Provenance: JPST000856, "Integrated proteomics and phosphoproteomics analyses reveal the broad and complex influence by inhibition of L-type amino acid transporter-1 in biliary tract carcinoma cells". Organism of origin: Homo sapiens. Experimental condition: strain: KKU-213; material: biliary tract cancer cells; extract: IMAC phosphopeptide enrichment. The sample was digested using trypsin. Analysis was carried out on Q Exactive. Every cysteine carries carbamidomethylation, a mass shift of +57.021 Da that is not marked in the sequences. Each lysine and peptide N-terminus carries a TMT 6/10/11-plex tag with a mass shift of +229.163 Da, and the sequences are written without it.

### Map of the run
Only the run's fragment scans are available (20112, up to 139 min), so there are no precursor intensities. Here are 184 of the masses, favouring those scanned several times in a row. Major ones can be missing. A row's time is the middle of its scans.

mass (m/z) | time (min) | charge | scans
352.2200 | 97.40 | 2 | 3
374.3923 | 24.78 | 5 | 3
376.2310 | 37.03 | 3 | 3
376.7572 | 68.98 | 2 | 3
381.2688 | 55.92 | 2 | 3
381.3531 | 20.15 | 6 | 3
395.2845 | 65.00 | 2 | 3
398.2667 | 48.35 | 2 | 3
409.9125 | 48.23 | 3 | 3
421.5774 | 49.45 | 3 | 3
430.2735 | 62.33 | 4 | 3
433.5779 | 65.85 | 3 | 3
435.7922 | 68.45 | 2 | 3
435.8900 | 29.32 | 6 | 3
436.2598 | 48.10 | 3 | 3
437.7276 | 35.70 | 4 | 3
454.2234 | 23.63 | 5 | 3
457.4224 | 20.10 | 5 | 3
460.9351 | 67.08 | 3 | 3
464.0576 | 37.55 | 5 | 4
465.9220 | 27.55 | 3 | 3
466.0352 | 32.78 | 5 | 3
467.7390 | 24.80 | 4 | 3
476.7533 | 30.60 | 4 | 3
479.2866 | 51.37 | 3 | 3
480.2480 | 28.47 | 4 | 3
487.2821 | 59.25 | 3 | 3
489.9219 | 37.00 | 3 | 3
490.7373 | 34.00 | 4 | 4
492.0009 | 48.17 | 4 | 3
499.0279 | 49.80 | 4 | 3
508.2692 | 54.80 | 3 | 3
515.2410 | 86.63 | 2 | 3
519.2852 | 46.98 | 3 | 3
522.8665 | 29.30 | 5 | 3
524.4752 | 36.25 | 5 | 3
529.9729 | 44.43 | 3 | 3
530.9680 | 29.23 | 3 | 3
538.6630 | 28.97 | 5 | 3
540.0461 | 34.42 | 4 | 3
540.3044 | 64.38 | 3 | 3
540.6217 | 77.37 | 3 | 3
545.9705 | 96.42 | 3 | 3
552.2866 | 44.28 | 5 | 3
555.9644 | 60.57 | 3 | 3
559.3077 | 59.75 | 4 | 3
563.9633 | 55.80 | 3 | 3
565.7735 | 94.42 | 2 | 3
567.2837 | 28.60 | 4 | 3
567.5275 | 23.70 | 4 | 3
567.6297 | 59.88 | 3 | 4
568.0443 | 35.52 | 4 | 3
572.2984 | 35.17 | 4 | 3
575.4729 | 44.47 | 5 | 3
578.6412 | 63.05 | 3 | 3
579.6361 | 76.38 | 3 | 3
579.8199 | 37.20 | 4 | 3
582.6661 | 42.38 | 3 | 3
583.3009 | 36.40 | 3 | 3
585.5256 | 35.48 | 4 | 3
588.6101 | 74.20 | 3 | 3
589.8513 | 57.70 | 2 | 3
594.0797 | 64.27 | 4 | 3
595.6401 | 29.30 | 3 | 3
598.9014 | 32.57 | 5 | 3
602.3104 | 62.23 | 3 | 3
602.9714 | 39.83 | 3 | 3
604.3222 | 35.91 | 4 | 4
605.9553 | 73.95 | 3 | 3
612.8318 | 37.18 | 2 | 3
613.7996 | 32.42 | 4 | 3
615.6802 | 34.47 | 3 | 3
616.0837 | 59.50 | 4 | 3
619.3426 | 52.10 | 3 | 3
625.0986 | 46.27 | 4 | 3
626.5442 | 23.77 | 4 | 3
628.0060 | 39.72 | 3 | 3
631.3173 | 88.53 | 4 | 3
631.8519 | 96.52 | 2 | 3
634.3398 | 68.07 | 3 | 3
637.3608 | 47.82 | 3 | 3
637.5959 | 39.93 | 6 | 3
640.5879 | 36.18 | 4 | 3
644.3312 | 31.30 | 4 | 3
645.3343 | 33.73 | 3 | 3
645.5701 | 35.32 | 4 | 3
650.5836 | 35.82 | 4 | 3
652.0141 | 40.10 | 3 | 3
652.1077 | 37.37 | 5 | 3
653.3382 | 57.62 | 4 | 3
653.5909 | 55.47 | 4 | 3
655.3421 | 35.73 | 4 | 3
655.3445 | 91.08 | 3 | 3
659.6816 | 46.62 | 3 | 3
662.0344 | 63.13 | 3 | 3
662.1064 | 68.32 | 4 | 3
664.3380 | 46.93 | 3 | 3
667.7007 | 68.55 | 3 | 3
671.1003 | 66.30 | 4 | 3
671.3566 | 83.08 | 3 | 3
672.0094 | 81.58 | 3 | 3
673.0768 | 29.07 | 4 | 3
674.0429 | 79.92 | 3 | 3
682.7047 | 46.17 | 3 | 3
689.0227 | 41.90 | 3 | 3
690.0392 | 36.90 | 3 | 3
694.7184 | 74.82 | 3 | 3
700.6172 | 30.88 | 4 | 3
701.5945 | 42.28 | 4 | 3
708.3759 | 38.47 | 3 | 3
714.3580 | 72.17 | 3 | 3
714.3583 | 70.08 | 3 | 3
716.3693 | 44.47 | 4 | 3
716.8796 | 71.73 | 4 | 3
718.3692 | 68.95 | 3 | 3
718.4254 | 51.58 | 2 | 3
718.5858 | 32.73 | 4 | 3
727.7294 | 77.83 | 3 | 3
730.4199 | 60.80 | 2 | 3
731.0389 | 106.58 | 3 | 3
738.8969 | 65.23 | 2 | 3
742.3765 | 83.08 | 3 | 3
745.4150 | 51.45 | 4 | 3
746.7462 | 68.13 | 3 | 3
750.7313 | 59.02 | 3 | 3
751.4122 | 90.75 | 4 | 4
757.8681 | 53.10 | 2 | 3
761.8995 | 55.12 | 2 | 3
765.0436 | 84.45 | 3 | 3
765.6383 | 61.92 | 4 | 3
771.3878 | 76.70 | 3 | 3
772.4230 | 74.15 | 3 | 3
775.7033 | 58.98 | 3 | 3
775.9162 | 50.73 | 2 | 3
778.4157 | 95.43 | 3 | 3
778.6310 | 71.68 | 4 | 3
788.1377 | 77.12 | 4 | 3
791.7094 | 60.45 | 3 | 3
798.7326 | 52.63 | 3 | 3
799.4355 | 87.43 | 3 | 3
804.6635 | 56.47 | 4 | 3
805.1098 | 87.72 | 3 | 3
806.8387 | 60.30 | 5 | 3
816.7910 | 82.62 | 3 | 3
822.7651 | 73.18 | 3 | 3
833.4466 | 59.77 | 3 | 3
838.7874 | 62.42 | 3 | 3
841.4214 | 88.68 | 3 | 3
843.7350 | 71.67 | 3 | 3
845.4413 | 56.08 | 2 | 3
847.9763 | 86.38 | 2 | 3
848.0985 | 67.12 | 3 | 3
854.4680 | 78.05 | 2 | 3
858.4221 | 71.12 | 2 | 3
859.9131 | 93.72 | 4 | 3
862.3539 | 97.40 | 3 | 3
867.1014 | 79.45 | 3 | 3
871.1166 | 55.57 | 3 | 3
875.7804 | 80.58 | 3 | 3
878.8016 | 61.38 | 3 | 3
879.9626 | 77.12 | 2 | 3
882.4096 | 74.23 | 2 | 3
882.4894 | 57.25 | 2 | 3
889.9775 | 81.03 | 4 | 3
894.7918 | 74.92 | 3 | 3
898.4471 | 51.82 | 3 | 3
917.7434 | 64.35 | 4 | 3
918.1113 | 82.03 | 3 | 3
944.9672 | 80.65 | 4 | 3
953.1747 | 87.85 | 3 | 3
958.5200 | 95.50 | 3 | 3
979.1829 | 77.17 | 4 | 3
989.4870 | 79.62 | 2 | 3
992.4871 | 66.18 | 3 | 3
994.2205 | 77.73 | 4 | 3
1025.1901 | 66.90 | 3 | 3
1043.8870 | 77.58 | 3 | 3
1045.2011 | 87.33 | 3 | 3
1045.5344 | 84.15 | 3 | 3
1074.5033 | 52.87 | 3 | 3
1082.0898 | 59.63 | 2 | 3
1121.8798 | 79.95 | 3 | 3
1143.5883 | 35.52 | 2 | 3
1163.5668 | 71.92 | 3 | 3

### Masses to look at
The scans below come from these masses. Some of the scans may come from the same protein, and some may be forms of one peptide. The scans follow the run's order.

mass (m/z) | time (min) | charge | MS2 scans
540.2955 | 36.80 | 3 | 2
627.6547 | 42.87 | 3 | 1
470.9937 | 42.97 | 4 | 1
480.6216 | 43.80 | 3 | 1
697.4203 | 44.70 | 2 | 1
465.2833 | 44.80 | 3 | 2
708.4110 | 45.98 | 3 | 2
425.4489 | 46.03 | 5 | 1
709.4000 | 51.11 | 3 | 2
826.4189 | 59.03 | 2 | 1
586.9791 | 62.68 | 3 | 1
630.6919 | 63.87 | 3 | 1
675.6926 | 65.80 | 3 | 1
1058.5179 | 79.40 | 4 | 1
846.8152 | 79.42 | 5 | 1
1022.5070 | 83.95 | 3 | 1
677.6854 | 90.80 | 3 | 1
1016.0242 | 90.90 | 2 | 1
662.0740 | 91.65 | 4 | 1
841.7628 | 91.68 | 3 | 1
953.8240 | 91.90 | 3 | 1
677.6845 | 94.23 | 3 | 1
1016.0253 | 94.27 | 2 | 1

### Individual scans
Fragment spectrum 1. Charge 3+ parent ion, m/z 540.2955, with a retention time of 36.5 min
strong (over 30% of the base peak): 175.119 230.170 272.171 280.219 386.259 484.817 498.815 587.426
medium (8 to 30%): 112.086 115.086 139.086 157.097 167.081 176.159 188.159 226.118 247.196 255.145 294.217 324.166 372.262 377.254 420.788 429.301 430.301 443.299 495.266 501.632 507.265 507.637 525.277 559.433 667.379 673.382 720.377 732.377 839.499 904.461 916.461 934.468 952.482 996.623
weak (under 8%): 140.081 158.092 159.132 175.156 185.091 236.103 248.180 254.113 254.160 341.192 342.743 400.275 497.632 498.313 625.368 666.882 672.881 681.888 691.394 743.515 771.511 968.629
ID: KPSPQPSS[Phospho]PR
Match confidence: 98%
Not ruled out: none
From: Cyclin-K (CCNK, O75909)
Peak annotations:
ion	m/z
immonium R-NH3	112.086
y1-NH3	158.092
y1	175.119
tag ion	230.170
y2-H2O	254.160
y2-NH3	255.145
y2	272.171
b1++	294.217
y3-H3PO4	341.192
b2++	342.743
b3-H2O++	377.254
b3++	386.259
b5++	498.815
precursor-H3PO4+++	507.637
y5-H3PO4	525.277
a1	559.433
b1	587.426
b8-H3PO4++	625.368
a3	743.515
b3	771.511
y9-H3PO4	934.468
a5	968.629
b5	996.623

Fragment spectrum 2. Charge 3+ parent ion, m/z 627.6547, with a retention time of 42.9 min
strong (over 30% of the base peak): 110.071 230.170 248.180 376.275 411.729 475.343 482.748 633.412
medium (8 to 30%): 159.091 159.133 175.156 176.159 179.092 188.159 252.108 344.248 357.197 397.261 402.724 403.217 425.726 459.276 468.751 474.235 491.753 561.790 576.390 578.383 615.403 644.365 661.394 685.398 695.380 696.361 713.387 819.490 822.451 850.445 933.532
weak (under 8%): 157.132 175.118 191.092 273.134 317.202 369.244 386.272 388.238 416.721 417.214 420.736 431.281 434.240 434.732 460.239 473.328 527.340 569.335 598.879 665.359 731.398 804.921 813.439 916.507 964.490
ID: RGGSGS[Phospho]HNWGTVK
Match confidence: 90%
Not ruled out: RGGS[Phospho]GSHNWGTVK (5%)
The peaks do not settle the modification site.
From: SERPINE1 mRNA-binding protein 1 (SERBP1, Q8NC51)
Peak annotations (best match):
ion	m/z
immonium H	110.071
immonium W	159.091
tag ion	230.170
HN internal	252.108
b6-H3PO4++	357.197
y1	376.275
b1	386.272
b7-H3PO4++	425.726
y2	475.343
b8-H3PO4++	482.748
b4-H2O	569.335
y3	576.390
y4-H2O	615.403
y4	633.412
b5	644.365
b6-H3PO4	713.387
y5	819.490
b7-H3PO4	850.445
y6-NH3	916.507
y6	933.532
b8-H3PO4	964.490

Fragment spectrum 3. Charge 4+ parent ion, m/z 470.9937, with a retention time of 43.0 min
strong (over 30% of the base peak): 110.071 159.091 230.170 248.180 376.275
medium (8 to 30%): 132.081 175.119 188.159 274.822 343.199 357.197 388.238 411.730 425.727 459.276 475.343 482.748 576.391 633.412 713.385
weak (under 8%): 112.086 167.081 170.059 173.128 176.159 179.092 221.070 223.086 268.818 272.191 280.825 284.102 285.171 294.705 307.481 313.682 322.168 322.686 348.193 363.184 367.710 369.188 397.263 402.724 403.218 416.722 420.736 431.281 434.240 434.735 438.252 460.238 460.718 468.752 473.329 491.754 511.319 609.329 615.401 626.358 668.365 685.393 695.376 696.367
Same neutral mass as scan 2, at another charge and at about the same time. A modification may sit on another residue here, which would move the fragments between the two sites. The peaks in common include that scan's y1, y2, y3 and y4.
ID: RGGS[Phospho]GSHNWGTVK
Match confidence: 90%
Not ruled out: RGGSGS[Phospho]HNWGTVK (5%)
The peaks do not settle the modification site.
From: SERPINE1 mRNA-binding protein 1 (SERBP1, Q8NC51)
Peak annotations (best match):
ion	m/z
immonium H	110.071
immonium R-NH3	112.086
immonium W	159.091
tag ion	230.170
b4-H3PO4++	285.171
b5-H3PO4++	313.682
b6-H3PO4++	357.197
y1	376.275
b7-H3PO4++	425.727
y2	475.343
b8-H3PO4++	482.748
y3	576.391
y4-H2O	615.401
b5-H3PO4	626.358
y4	633.412
b6-H3PO4	713.385

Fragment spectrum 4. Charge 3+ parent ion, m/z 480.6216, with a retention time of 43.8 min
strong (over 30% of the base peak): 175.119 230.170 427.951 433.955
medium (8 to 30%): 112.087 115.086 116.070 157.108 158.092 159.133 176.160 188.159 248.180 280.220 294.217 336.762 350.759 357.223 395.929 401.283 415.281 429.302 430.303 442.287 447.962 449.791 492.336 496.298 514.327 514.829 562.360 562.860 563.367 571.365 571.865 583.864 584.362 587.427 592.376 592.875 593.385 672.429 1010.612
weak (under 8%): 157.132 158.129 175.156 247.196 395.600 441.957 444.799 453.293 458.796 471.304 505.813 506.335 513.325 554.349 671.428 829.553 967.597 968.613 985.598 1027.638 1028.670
ID: KLGNS[Phospho]LLR with an M+1 precursor
Match confidence: 70%
Not ruled out: none
From: Nuclear mitotic apparatus protein 1 (NUMA1, Q14980), if the peptide is right
Peak annotations:
ion	m/z
immonium R-NH3	112.087
y1-H2O	157.108
y1-NH3	158.092
y1	175.119
tag ion	230.170
b1++	294.217
b2++	350.759
y3	401.283
b1	587.427

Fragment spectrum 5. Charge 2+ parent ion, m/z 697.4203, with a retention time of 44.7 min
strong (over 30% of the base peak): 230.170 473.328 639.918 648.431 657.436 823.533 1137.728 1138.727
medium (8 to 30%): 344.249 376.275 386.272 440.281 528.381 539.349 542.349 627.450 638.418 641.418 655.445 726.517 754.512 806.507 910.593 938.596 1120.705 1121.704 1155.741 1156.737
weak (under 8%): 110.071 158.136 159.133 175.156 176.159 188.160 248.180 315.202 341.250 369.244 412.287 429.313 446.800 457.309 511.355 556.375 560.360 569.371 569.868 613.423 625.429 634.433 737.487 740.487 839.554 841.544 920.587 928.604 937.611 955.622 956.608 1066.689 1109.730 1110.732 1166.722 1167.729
ID: RAVVVS[Phospho]PK
Match confidence: 99%
Not ruled out: none
From: Cyclin-K (CCNK, O75909)
Peak annotations:
ion	m/z
tag ion	230.170
b5-NH3++	369.244
y1	376.275
b1	386.272
a2	429.313
b2-NH3	440.281
b2	457.309
y2	473.328
a3	528.381
b3-NH3	539.349
y3-H3PO4	542.349
b3	556.375
a4	627.450
b4-NH3	638.418
y4-H3PO4	641.418
precursor-H3PO4++	648.431
b4	655.445
a5	726.517
b5-NH3	737.487
y5-H3PO4	740.487
b5	754.512
b6-H3PO4	823.533
y6-H3PO4	839.554
y7-H3PO4	910.593
b7-H3PO4	920.587

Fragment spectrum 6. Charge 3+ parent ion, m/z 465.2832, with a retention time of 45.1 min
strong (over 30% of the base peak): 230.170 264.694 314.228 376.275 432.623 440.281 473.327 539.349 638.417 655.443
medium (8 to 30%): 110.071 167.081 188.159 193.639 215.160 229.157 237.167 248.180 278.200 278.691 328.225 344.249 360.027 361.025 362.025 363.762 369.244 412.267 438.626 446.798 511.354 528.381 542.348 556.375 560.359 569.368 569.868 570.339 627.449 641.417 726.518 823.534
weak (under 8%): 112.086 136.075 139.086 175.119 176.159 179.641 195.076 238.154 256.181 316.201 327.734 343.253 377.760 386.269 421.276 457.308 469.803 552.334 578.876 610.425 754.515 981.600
The same neutral mass as scan 5, at another charge and at about the same time. Recurring here: scan 5's b1, b2, b3, b4, b5, y1 and y2.
ID: RAVVVS[Phospho]PK
Match confidence: 99%
Not ruled out: none
From: Cyclin-K (CCNK, O75909)
Peak annotations:
ion	m/z
immonium R-NH3	112.086
b1++	193.639
b2++	229.157
tag ion	230.170
y2++	237.167
b3++	278.691
b4++	328.225
b5-NH3++	369.244
y1	376.275
b5++	377.760
b1	386.269
b6-H3PO4++	412.267
precursor-H3PO4+++	432.623
b2-NH3	440.281
b2	457.308
y2	473.327
a3	528.381
b3-NH3	539.349
y3-H3PO4	542.348
b3	556.375
a4	627.449
b4-NH3	638.417
y4-H3PO4	641.417
b4	655.443
a5	726.518
b5	754.515
b6-H3PO4	823.534

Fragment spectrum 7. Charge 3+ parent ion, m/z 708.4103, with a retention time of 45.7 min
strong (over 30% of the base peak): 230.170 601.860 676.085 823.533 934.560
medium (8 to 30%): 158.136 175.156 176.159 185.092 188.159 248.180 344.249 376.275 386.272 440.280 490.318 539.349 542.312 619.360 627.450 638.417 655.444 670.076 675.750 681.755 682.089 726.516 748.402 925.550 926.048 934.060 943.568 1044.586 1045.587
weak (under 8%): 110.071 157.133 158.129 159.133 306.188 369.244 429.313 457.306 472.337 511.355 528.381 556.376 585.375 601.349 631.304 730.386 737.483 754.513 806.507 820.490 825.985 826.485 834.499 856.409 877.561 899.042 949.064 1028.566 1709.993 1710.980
Against scan 6, the neutral mass is about 729.38 Da heavier. Recurring here: scan 6's b1, b2, b3, b4, b5 and y1. Moved by the same mass, divided by the ion's charge: scan 6's y2++ to 601.860 (y6++ here).
ID: RAVVVS[Phospho]PKEENK
Match confidence: 99%
Not ruled out: none
From: Cyclin-K (CCNK, O75909)
Peak annotations:
ion	m/z
tag ion	230.170
b5-NH3++	369.244
y1	376.275
b1	386.272
a2	429.313
b2-NH3	440.280
b2	457.306
y2	490.318
a3	528.381
b3-NH3	539.349
b3	556.376
y3-H2O	601.349
y6++	601.860
y3	619.360
a4	627.450
b4-NH3	638.417
b4	655.444
precursor-H3PO4+++	675.750
precursor-H3PO4+++ iso1	676.085
a5	726.516
y4-H2O	730.386
b5-NH3	737.483
y4	748.402
b5	754.513
y11-H3PO4++	820.490
b6-H3PO4	823.533

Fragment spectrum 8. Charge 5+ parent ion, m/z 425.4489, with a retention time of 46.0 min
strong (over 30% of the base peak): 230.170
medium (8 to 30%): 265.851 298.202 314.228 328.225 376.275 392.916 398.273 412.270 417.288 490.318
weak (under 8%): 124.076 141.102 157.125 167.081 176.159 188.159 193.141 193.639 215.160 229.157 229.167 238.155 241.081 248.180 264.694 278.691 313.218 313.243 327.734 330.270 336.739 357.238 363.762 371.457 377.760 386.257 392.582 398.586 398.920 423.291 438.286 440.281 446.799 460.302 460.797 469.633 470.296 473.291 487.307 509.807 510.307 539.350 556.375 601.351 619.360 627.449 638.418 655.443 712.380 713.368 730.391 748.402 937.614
Same neutral mass as scan 7, at another charge and at about the same time. Recurring here: scan 7's b3, b4, y1, y2, y3 and y4.
ID: RAVVVS[Phospho]PKEENK
Match confidence: 99%
Not ruled out: none
From: Cyclin-K (CCNK, O75909)
Peak annotations:
ion	m/z
b1++	193.639
b2++	229.157
tag ion	230.170
b3++	278.691
b4++	328.225
y1	376.275
b5++	377.760
b6-H3PO4++	412.270
b2-NH3	440.281
b7-H3PO4++	460.797
y2-NH3	473.291
y2	490.318
b3-NH3	539.350
b3	556.375
y3-H2O	601.351
y3	619.360
a4	627.449
b4-NH3	638.418
b4	655.443
y4-H2O	730.391
y4	748.402

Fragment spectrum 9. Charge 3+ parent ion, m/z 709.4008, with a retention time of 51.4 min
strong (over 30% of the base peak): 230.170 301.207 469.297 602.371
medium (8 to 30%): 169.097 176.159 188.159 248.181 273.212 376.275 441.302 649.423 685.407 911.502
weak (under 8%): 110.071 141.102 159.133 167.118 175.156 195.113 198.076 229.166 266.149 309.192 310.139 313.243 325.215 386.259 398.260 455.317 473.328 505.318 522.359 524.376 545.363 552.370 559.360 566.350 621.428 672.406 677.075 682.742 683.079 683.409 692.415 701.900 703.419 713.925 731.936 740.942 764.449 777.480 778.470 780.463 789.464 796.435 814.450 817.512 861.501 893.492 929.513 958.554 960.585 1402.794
ID: APAPPPKPET[Phospho]PEK
Match confidence: 99%
Not ruled out: none
From: Proline-rich protein 12 (PRR12, Q9ULL5)
Peak annotations:
ion	m/z
PA-CO internal	141.102
PP-CO internal	167.118
PA internal	169.097
PP internal	195.113
tag ion	230.170
PAP internal	266.149
a1	273.212
b1	301.207
y1	376.275
b2	398.260
a3	441.302
PK internal	455.317
b3	469.297
y2	505.318
PPK internal	552.370
b7++	559.360
b4	566.350
y3	602.371
PPPK internal	649.423
b9++	672.406
y8-H3PO4++	683.409
y4-H3PO4	685.407
b10-H3PO4++	713.925
y9-H3PO4++	731.936
PPKPE internal	778.470
y10-H3PO4++	780.463
y5-H3PO4	814.450
PAPPPK internal	817.512
y6-H3PO4	911.502

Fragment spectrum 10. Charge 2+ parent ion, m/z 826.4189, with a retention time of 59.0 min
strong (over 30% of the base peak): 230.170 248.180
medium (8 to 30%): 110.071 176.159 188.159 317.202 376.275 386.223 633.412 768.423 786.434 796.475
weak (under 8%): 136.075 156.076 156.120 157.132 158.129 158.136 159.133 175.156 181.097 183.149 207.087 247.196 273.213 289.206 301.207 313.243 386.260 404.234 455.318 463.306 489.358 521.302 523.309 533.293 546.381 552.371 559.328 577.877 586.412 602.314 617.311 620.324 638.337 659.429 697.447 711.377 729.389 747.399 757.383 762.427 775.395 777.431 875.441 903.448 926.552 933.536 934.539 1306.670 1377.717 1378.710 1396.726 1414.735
ID: SSFS[Phospho]HYSGLK with an M+1 precursor
Match confidence: 85%
Not ruled out: SS[Phospho]FSHYSGLK with an M+1 precursor (10%)
The peaks do not settle the modification site.
From: SERPINE1 mRNA-binding protein 1 (SERBP1, Q8NC51)
Peak annotations (best match):
ion	m/z
immonium H	110.071
immonium Y	136.075
tag ion	230.170
a1	289.206
b1	317.202
y1	376.275
b2-H2O	386.223
b2	404.234
y2	489.358
a3	523.309
b3-H2O	533.293
y3	546.381
b4-H3PO4	620.324
y4	633.412
b5-H3PO4	757.383
y5	796.475
y6	933.536
y6 iso1	934.539

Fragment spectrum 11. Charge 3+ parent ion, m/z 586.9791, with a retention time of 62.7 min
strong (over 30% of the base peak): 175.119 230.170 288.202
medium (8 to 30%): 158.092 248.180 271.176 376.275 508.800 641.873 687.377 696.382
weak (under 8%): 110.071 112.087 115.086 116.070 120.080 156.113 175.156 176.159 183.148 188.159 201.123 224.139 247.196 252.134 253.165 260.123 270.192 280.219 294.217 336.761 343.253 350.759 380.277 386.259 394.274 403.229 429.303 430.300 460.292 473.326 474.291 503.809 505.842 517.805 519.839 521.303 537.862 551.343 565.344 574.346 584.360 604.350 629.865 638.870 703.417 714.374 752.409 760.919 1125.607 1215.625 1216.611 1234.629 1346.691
ID: KLSCS[Phospho]LEDLR
Match confidence: 99%
Not ruled out: none
From: Liprin-beta-2 (PPFIBP2, Q8ND30)
Peak annotations:
ion	m/z
immonium R-NH3	112.087
y1-NH3	158.092
y1	175.119
LS internal	201.123
tag ion	230.170
y2-H2O	270.192
y2-NH3	271.176
y2	288.202
b1++	294.217
b2++	350.759
b3++	394.274
y3	403.229
b4++	474.291
b5-H3PO4++	508.800
b6-H3PO4++	565.344
b7-H3PO4++	629.865
b8-H3PO4++	687.377
y6-H3PO4	714.374

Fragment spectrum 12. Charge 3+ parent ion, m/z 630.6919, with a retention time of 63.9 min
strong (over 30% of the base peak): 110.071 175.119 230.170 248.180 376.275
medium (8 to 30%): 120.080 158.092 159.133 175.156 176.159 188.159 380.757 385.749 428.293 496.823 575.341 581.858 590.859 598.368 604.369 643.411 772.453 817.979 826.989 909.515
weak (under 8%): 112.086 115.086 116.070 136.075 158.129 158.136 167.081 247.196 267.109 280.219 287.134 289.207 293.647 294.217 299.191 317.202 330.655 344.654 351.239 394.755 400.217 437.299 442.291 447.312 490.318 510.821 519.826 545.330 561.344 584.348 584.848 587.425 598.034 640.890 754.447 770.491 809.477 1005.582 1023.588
ID: KNS[Phospho]IHELLLER
Match confidence: 99%
Not ruled out: none
From: Protein phosphatase Slingshot homolog 2 (SSH2, Q76I76)
Peak annotations:
ion	m/z
immonium H	110.071
immonium R-NH3	112.086
y1-NH3	158.092
y1	175.119
tag ion	230.170
y2-NH3	287.134
b1++	294.217
b2++	351.239
b3-H3PO4++	385.749
y3-NH3	400.217
b4-H3PO4++	442.291
b5-H3PO4++	510.821
b6-H3PO4++	575.341
b1	587.425
precursor-H3PO4+++	598.034
precursor-H3PO4+++ iso1	598.368
y5	643.411
y6-H2O	754.447
b3-H3PO4	770.491
y6	772.453
y7	909.515

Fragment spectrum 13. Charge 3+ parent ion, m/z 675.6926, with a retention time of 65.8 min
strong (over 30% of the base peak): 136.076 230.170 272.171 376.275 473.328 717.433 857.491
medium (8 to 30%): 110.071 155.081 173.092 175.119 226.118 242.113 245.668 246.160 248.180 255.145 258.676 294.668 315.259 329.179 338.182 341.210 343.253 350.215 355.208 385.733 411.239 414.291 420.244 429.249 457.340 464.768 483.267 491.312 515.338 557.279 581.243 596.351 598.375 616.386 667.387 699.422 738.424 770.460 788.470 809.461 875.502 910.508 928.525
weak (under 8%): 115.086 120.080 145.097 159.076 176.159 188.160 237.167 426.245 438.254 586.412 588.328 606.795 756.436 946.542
ID: IATTTASAATAAAIGAT[Phospho]PR
Match confidence: 99%
Not ruled out: none
From: Nuclear mitotic apparatus protein 1 (NUMA1, Q14980)
Peak annotations:
ion	m/z
AT-CO internal	145.097
AT-H2O internal	155.081
AS internal	159.076
AT internal	173.092
y1	175.119
tag ion	230.170
y2-NH3	255.145
y2	272.171
a1	315.259
b1	343.253
y3-H3PO4	355.208
b2	414.291
y4-H3PO4	426.245
y5-H3PO4	483.267
b3	515.338
y5	581.243
y6-H3PO4	596.351
b4-H2O	598.375
b4	616.386
y7-H3PO4	667.387
b5-H2O	699.422
b5	717.433
y8-H3PO4	738.424
b6-H2O	770.460
b6	788.470
y9-H3PO4	809.461
b7-H2O	857.491
b7	875.502
y10-H3PO4	910.508
b8-H2O	928.525
b8	946.542

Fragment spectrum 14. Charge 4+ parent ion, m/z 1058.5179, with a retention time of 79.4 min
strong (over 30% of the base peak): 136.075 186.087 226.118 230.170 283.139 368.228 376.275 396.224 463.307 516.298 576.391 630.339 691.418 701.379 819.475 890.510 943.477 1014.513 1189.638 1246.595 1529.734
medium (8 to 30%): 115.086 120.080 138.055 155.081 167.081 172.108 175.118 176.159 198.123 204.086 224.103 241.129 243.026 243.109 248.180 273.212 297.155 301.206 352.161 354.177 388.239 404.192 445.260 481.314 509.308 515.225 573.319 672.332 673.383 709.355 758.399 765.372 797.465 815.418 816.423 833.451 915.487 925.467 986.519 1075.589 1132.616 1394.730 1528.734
ID: ASGAGGAGGQAYS[Phospho]PGQPQGLLGPQAYGQGFGGGQAQDLSK with an M+2 precursor
Match confidence: 99%
Not ruled out: none
From: Proline-rich protein 12 (PRR12, Q9ULL5)
Peak annotations:
ion	m/z
immonium F	120.080
immonium Y	136.075
PG internal	155.081
GQ internal	186.087
QP-CO internal	198.123
QP internal	226.118
tag ion	230.170
GGQ internal	243.109
a1	273.212
PGQ internal	283.139
PQA internal	297.155
b1	301.206
QPQ internal	354.177
y1	376.275
b2	388.239
PQGL internal	396.224
b3	445.260
y2	463.307
PQGLL internal	509.308
b4	516.298
b5	573.319
y3	576.391
b6	630.339
a7	673.383
y4	691.418
b7	701.379
b8	758.399
b9	815.418
b9 iso1	816.423
y5	819.475
y6	890.510
a10	915.487
b10-H2O	925.467
b10	943.477
a11	986.519
b11	1014.513
y8	1075.589
y9	1132.616
y10	1189.638
b13-H3PO4	1246.595
b16-H3PO4	1528.734
b16-H3PO4 iso1	1529.734

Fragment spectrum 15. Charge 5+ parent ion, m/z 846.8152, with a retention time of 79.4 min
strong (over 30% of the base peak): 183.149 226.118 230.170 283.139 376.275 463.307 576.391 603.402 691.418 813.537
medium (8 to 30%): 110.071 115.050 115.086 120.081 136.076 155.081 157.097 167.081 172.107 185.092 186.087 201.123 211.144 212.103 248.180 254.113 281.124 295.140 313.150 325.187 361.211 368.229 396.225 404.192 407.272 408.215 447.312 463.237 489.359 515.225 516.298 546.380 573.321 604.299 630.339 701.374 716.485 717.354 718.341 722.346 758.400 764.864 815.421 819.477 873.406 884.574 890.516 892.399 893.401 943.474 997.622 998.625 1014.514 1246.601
ID: ASGAGGAGGQAYS[Phospho]PGQPQGLLGPQAYGQGFGGGQAQDLSK with an M+1 precursor
Match confidence: 85%
Not ruled out: none
From: Proline-rich protein 12 (PRR12, Q9ULL5)
Peak annotations:
ion	m/z
immonium F	120.081
immonium Y	136.076
GAG internal	186.087
tag ion	230.170
PGQ internal	283.139
y1	376.275
PQGL internal	396.225
y2	463.307
b4	516.298
b5	573.321
y3	576.391
b6	630.339
y4	691.418
b7	701.374
b8	758.400
b9	815.421
y5	819.477
y6	890.516
b10	943.474
b11	1014.514
b13-H3PO4	1246.601

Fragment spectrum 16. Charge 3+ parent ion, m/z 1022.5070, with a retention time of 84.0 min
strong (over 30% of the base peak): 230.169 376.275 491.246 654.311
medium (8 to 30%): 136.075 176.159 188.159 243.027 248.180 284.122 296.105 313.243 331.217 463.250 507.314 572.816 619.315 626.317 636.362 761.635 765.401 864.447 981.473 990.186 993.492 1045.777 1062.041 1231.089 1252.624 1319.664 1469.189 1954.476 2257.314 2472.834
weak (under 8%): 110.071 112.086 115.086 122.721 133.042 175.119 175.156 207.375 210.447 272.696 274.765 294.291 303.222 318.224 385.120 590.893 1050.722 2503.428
ID: TCYPLESRPSLS[Phospho]LGTITDEEMK
Match confidence: 35%
Not ruled out: TCYPLES[Phospho]RPSLSLGTITDEEMK (35%); TCYPLESRPS[Phospho]LSLGTITDEEMK (30%)
The peaks do not settle the modification site.
From: Nuclear mitotic apparatus protein 1 (NUMA1, Q14980)
Peak annotations (best match):
ion	m/z
immonium R-NH3	112.086
immonium C(cam)	133.042
immonium Y	136.075
tag ion	230.169
a1	303.222
b1	331.217
y1	376.275
a2	463.250
b2	491.246
y2	507.314
a3	626.317
y3	636.362
b3	654.311
y4	765.401
b5	864.447
y6	981.473
b6	993.492
y9	1252.624

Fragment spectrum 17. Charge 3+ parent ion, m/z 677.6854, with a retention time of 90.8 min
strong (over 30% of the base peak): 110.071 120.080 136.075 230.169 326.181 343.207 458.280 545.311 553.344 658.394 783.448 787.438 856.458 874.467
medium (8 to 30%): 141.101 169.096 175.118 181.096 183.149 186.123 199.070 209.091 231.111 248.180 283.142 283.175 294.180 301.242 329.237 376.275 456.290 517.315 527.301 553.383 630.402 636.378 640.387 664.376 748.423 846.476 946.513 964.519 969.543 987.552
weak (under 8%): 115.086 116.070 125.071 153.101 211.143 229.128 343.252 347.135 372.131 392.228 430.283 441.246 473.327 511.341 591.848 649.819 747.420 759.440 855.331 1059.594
ID: VESLESLYFT[Phospho]PIPAR
Match confidence: 99%
Not ruled out: none
From: Nuclear mitotic apparatus protein 1 (NUMA1, Q14980)
Peak annotations:
ion	m/z
immonium F	120.080
immonium Y	136.075
PA-CO internal	141.101
PA internal	169.096
y1	175.118
PI-CO internal	183.149
PI internal	211.143
y2-NH3	229.128
tag ion	230.169
a1	301.242
y3-NH3	326.181
b1	329.237
y3	343.207
y7-H3PO4++	392.228
a2	430.283
y4	456.290
b2	458.280
a3	517.315
b3-H2O	527.301
b3	545.311
y5	553.344
a4	630.402
y6-H3PO4	636.378
b4-H2O	640.387
b4	658.394
a5	759.440
y7-H3PO4	783.448
b5	787.438
a6	846.476
b6-H2O	856.458
b6	874.467
y8-H3PO4	946.513
b7-H2O	969.543
b7	987.552
y9-H3PO4	1059.594

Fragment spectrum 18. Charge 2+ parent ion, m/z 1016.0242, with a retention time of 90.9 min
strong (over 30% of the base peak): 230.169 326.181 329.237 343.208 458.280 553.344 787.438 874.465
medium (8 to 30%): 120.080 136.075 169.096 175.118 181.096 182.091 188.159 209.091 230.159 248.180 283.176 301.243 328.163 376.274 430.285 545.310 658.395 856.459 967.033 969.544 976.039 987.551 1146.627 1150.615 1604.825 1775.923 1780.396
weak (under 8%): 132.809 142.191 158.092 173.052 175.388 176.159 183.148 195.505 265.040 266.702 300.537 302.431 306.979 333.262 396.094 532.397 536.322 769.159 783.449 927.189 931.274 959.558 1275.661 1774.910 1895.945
Same neutral mass as scan 17, at another charge and at about the same time. Shared peaks include scan 17's b3, b4, b5, b6, b7, y1, y3 and y5.
ID: VESLESLYFT[Phospho]PIPAR
Match confidence: 99%
Not ruled out: none
From: Nuclear mitotic apparatus protein 1 (NUMA1, Q14980)
Peak annotations:
ion	m/z
immonium F	120.080
immonium Y	136.075
y1-NH3	158.092
PA internal	169.096
y1	175.118
tag ion	230.169
a1	301.243
y3-NH3	326.181
b1	329.237
y3	343.208
a2	430.285
b2	458.280
y5-NH3	536.322
b3	545.310
y5	553.344
b4	658.395
y7-H3PO4	783.449
b5	787.438
b6-H2O	856.459
b6	874.465
a7	959.558
precursor-H3PO4++	967.033
b7-H2O	969.544
b7	987.551
y10-H3PO4	1146.627
b8	1150.615
y11-H3PO4	1275.661
y14-H3PO4	1604.825

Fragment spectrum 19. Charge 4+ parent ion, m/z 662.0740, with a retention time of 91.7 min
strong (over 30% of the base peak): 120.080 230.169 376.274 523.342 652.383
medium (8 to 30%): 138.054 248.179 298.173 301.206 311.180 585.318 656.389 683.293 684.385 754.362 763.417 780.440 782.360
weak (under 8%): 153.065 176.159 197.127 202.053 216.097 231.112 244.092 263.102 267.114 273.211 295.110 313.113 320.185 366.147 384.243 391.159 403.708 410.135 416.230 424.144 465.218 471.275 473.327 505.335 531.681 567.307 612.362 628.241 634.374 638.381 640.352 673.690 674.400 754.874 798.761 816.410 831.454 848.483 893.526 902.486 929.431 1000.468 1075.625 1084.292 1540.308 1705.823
ID: AT[Phospho]SNVFAM[Oxidation]FDQSQIQEFK
Match confidence: 65%
Not ruled out: ATS[Phospho]NVFAM[Oxidation]FDQSQIQEFK (30%)
The peaks do not settle the modification site.
From: Myosin regulatory light polypeptide 9 (MYL9, P24844) (or a close relative)
Peak annotations (best match):
ion	m/z
immonium F	120.080
QS internal	216.097
tag ion	230.169
DQ internal	244.092
FD internal	263.102
M[Oxidation]F-CO internal	267.114
a1	273.211
M[Oxidation]F internal	295.110
b1	301.206
FAM[Oxidation] internal	366.147
y1	376.274
b2-H3PO4	384.243
FDQ internal	391.159
M[Oxidation]FD internal	410.135
VFAM[Oxidation] internal	465.218
b3-H3PO4	471.275
y2	523.342
b4-H3PO4	585.318
y3-H2O	634.374
y3	652.383
b4	683.293
b5-H3PO4	684.385
a5	754.362
y4-NH3	763.417
y4	780.440
b5	782.360
b6-H3PO4	831.454
y5	893.526
b7-H3PO4	902.486
b6	929.431
b7	1000.468

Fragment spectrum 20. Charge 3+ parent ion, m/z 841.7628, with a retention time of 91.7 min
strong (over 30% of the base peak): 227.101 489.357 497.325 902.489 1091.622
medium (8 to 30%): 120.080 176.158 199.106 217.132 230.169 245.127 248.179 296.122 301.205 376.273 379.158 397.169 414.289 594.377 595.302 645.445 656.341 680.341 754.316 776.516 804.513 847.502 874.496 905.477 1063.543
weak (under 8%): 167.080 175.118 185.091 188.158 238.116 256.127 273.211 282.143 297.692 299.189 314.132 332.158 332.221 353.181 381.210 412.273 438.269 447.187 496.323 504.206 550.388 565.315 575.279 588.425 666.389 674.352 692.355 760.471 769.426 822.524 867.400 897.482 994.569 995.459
ID: S[Phospho]IEDLQPPSALSAPFTNSLAR
Match confidence: 90%
Not ruled out: none
From: Formin-like protein 3 (FMNL3, Q8IVF7)
Peak annotations:
ion	m/z
immonium F	120.080
y1	175.118
tag ion	230.169
b1	397.169
b2-H3PO4	412.273
b4-H3PO4	656.341
b4	754.316
b5-H3PO4	769.426
b5	867.400
b6-H3PO4	897.482
y8	905.477
b6	995.459
y10	1063.543

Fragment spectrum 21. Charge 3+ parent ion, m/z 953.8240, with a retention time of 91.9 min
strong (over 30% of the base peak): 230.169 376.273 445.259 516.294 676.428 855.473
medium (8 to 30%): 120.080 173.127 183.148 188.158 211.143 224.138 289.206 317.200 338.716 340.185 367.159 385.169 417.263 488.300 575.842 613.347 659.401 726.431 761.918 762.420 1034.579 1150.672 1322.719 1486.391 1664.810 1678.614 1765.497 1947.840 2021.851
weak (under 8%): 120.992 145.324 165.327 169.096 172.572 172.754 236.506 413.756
ID: SQAPLESS[Phospho]LDSLGDVFLDSGRK
Match confidence: 65%
Not ruled out: SQAPLES[Phospho]SLDSLGDVFLDSGRK (30%)
The peaks do not settle the modification site.
From: Nuclear mitotic apparatus protein 1 (NUMA1, Q14980)
Peak annotations (best match):
ion	m/z
immonium F	120.080
AP internal	169.096
PL-CO internal	183.148
PL internal	211.143
tag ion	230.169
a1	289.206
b1	317.200
y4++	338.716
PLE internal	340.185
y1	376.273
a2	417.263
b2	445.259
a3	488.300
b3	516.294
y8++	575.842
b4	613.347
y4-NH3	659.401
y4	676.428
b5	726.431
y12++	761.918
y12++ iso1	762.420
b6	855.473
y7-NH3	1034.579
y8	1150.672
y10	1322.719

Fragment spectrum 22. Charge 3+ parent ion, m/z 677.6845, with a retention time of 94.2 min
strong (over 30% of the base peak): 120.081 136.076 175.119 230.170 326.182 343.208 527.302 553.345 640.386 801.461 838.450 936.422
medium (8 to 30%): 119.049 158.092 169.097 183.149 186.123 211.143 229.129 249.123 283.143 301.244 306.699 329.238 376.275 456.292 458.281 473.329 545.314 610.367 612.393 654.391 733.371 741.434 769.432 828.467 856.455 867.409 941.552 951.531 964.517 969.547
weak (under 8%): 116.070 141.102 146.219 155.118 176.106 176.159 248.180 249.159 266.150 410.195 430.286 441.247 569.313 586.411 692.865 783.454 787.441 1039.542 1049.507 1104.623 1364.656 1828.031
The same neutral mass as scan 18, in a different charge state, but 3 min later. A modification may sit on another residue here, which would move the fragments between the two sites. Shared peaks include scan 18's b1, b2, y1, y3 and y5.
ID: VES[Phospho]LESLYFTPIPAR
Match confidence: 98%
Not ruled out: none
From: Nuclear mitotic apparatus protein 1 (NUMA1, Q14980)
Peak annotations:
ion	m/z
immonium F	120.081
immonium Y	136.076
PA-CO internal	141.102
y1-NH3	158.092
PA internal	169.097
y1	175.119
PI-CO internal	183.149
PI internal	211.143
y2-NH3	229.129
tag ion	230.170
FT internal	249.123
a1	301.244
y3-NH3	326.182
b1	329.238
y3	343.208
a2	430.286
y4	456.292
b2	458.281
b3-H3PO4	527.302
y5	553.345
b4-H3PO4	640.386
y6	654.391
b5-H3PO4	769.432
y7-H2O	783.454
y7	801.461
b6-H3PO4	856.455
b5	867.409
b6-H2O	936.422
y8	964.517
b7-H3PO4	969.547
b7-H2O	1049.507

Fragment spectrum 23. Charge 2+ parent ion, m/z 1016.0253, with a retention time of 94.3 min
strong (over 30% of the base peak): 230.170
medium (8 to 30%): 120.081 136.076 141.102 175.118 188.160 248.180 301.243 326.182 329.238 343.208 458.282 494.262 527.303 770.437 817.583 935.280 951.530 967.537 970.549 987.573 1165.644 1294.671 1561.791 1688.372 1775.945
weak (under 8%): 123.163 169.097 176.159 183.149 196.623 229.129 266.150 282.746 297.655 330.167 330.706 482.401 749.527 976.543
Same neutral mass as scan 17, at another charge, but 3 min later. A modification may sit on another residue here, which would move the fragments between the two sites. Recurring here: scan 17's b1, b2, y1 and y3.
ID: VES[Phospho]LESLYFTPIPAR
Match confidence: 70%
Not ruled out: VESLES[Phospho]LYFTPIPAR (10%); VESLESLYFT[Phospho]PIPAR (5%); VESLESLY[Phospho]FTPIPAR (5%)
The peaks do not settle the modification site.
From: Nuclear mitotic apparatus protein 1 (NUMA1, Q14980)
Peak annotations (best match):
ion	m/z
immonium F	120.081
immonium Y	136.076
y1	175.118
y2-NH3	229.129
tag ion	230.170
a1	301.243
y3-NH3	326.182
b1	329.238
LES internal	330.167
y3	343.208
b2	458.282
b3-H3PO4	527.303

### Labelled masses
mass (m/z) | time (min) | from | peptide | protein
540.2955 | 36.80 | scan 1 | KPSPQPSS[Phospho]PR | CCNK
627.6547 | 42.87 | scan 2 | RGGSGS[Phospho]HNWGTVK (site uncertain) | SERBP1
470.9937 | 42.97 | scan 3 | RGGS[Phospho]GSHNWGTVK (site uncertain) | SERBP1
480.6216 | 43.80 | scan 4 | KLGNS[Phospho]LLR with an M+1 precursor (uncertain) | NUMA1, if the peptide is right
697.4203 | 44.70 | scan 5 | RAVVVS[Phospho]PK | CCNK
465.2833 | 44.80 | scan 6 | RAVVVS[Phospho]PK | CCNK
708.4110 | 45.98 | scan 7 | RAVVVS[Phospho]PKEENK | CCNK
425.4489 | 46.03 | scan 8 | RAVVVS[Phospho]PKEENK | CCNK
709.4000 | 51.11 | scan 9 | APAPPPKPET[Phospho]PEK | PRR12
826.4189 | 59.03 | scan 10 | SSFS[Phospho]HYSGLK with an M+1 precursor (site uncertain) | SERBP1
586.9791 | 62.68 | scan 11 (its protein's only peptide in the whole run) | KLSCS[Phospho]LEDLR | PPFIBP2 (rests on one peptide)
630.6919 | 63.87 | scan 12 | KNS[Phospho]IHELLLER | SSH2
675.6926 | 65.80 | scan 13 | IATTTASAATAAAIGAT[Phospho]PR | NUMA1
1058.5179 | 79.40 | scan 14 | ASGAGGAGGQAYS[Phospho]PGQPQGLLGPQAYGQGFGGGQAQDLSK with an M+2 precursor | PRR12
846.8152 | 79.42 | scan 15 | ASGAGGAGGQAYS[Phospho]PGQPQGLLGPQAYGQGFGGGQAQDLSK with an M+1 precursor | PRR12
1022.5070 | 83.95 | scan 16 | TCYPLESRPSLS[Phospho]LGTITDEEMK (site uncertain) | NUMA1
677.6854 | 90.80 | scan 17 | VESLESLYFT[Phospho]PIPAR | NUMA1
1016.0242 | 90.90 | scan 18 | VESLESLYFT[Phospho]PIPAR | NUMA1
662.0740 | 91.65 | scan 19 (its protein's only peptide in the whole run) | AT[Phospho]SNVFAM[Oxidation]FDQSQIQEFK (site uncertain) | MYL9 (or a close relative) (rests on one peptide)
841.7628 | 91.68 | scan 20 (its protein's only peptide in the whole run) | S[Phospho]IEDLQPPSALSAPFTNSLAR | FMNL3 (rests on one peptide)
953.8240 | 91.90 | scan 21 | SQAPLESS[Phospho]LDSLGDVFLDSGRK (site uncertain) | NUMA1
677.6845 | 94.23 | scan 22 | VES[Phospho]LESLYFTPIPAR | NUMA1
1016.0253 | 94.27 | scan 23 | VES[Phospho]LESLYFTPIPAR (site uncertain) | NUMA1

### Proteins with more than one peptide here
- Scans 1, 5, 6, 7 and 8: 3 peptides of Cyclin-K (CCNK, O75909). These scans cover residues 322-331 and 335-346 of its 580 residues.
- Scans 2, 3 and 10: 2 peptides of SERPINE1 mRNA-binding protein 1 (SERBP1, Q8NC51). These scans cover residues 202-211 and 216-228 of its 408 residues.
- Scans 9, 14 and 15: 2 peptides of Proline-rich protein 12 (PRR12, Q9ULL5). These scans cover residues 432-471 and 1696-1708 of its 2036 residues.
- Scans 13, 16, 17, 18, 21, 22 and 23: 4 peptides of Nuclear mitotic apparatus protein 1 (NUMA1, Q14980). These scans cover residues 1767-1803, 1936-1957 and 2090-2108 of its 2115 residues. Scan 4 may belong here too.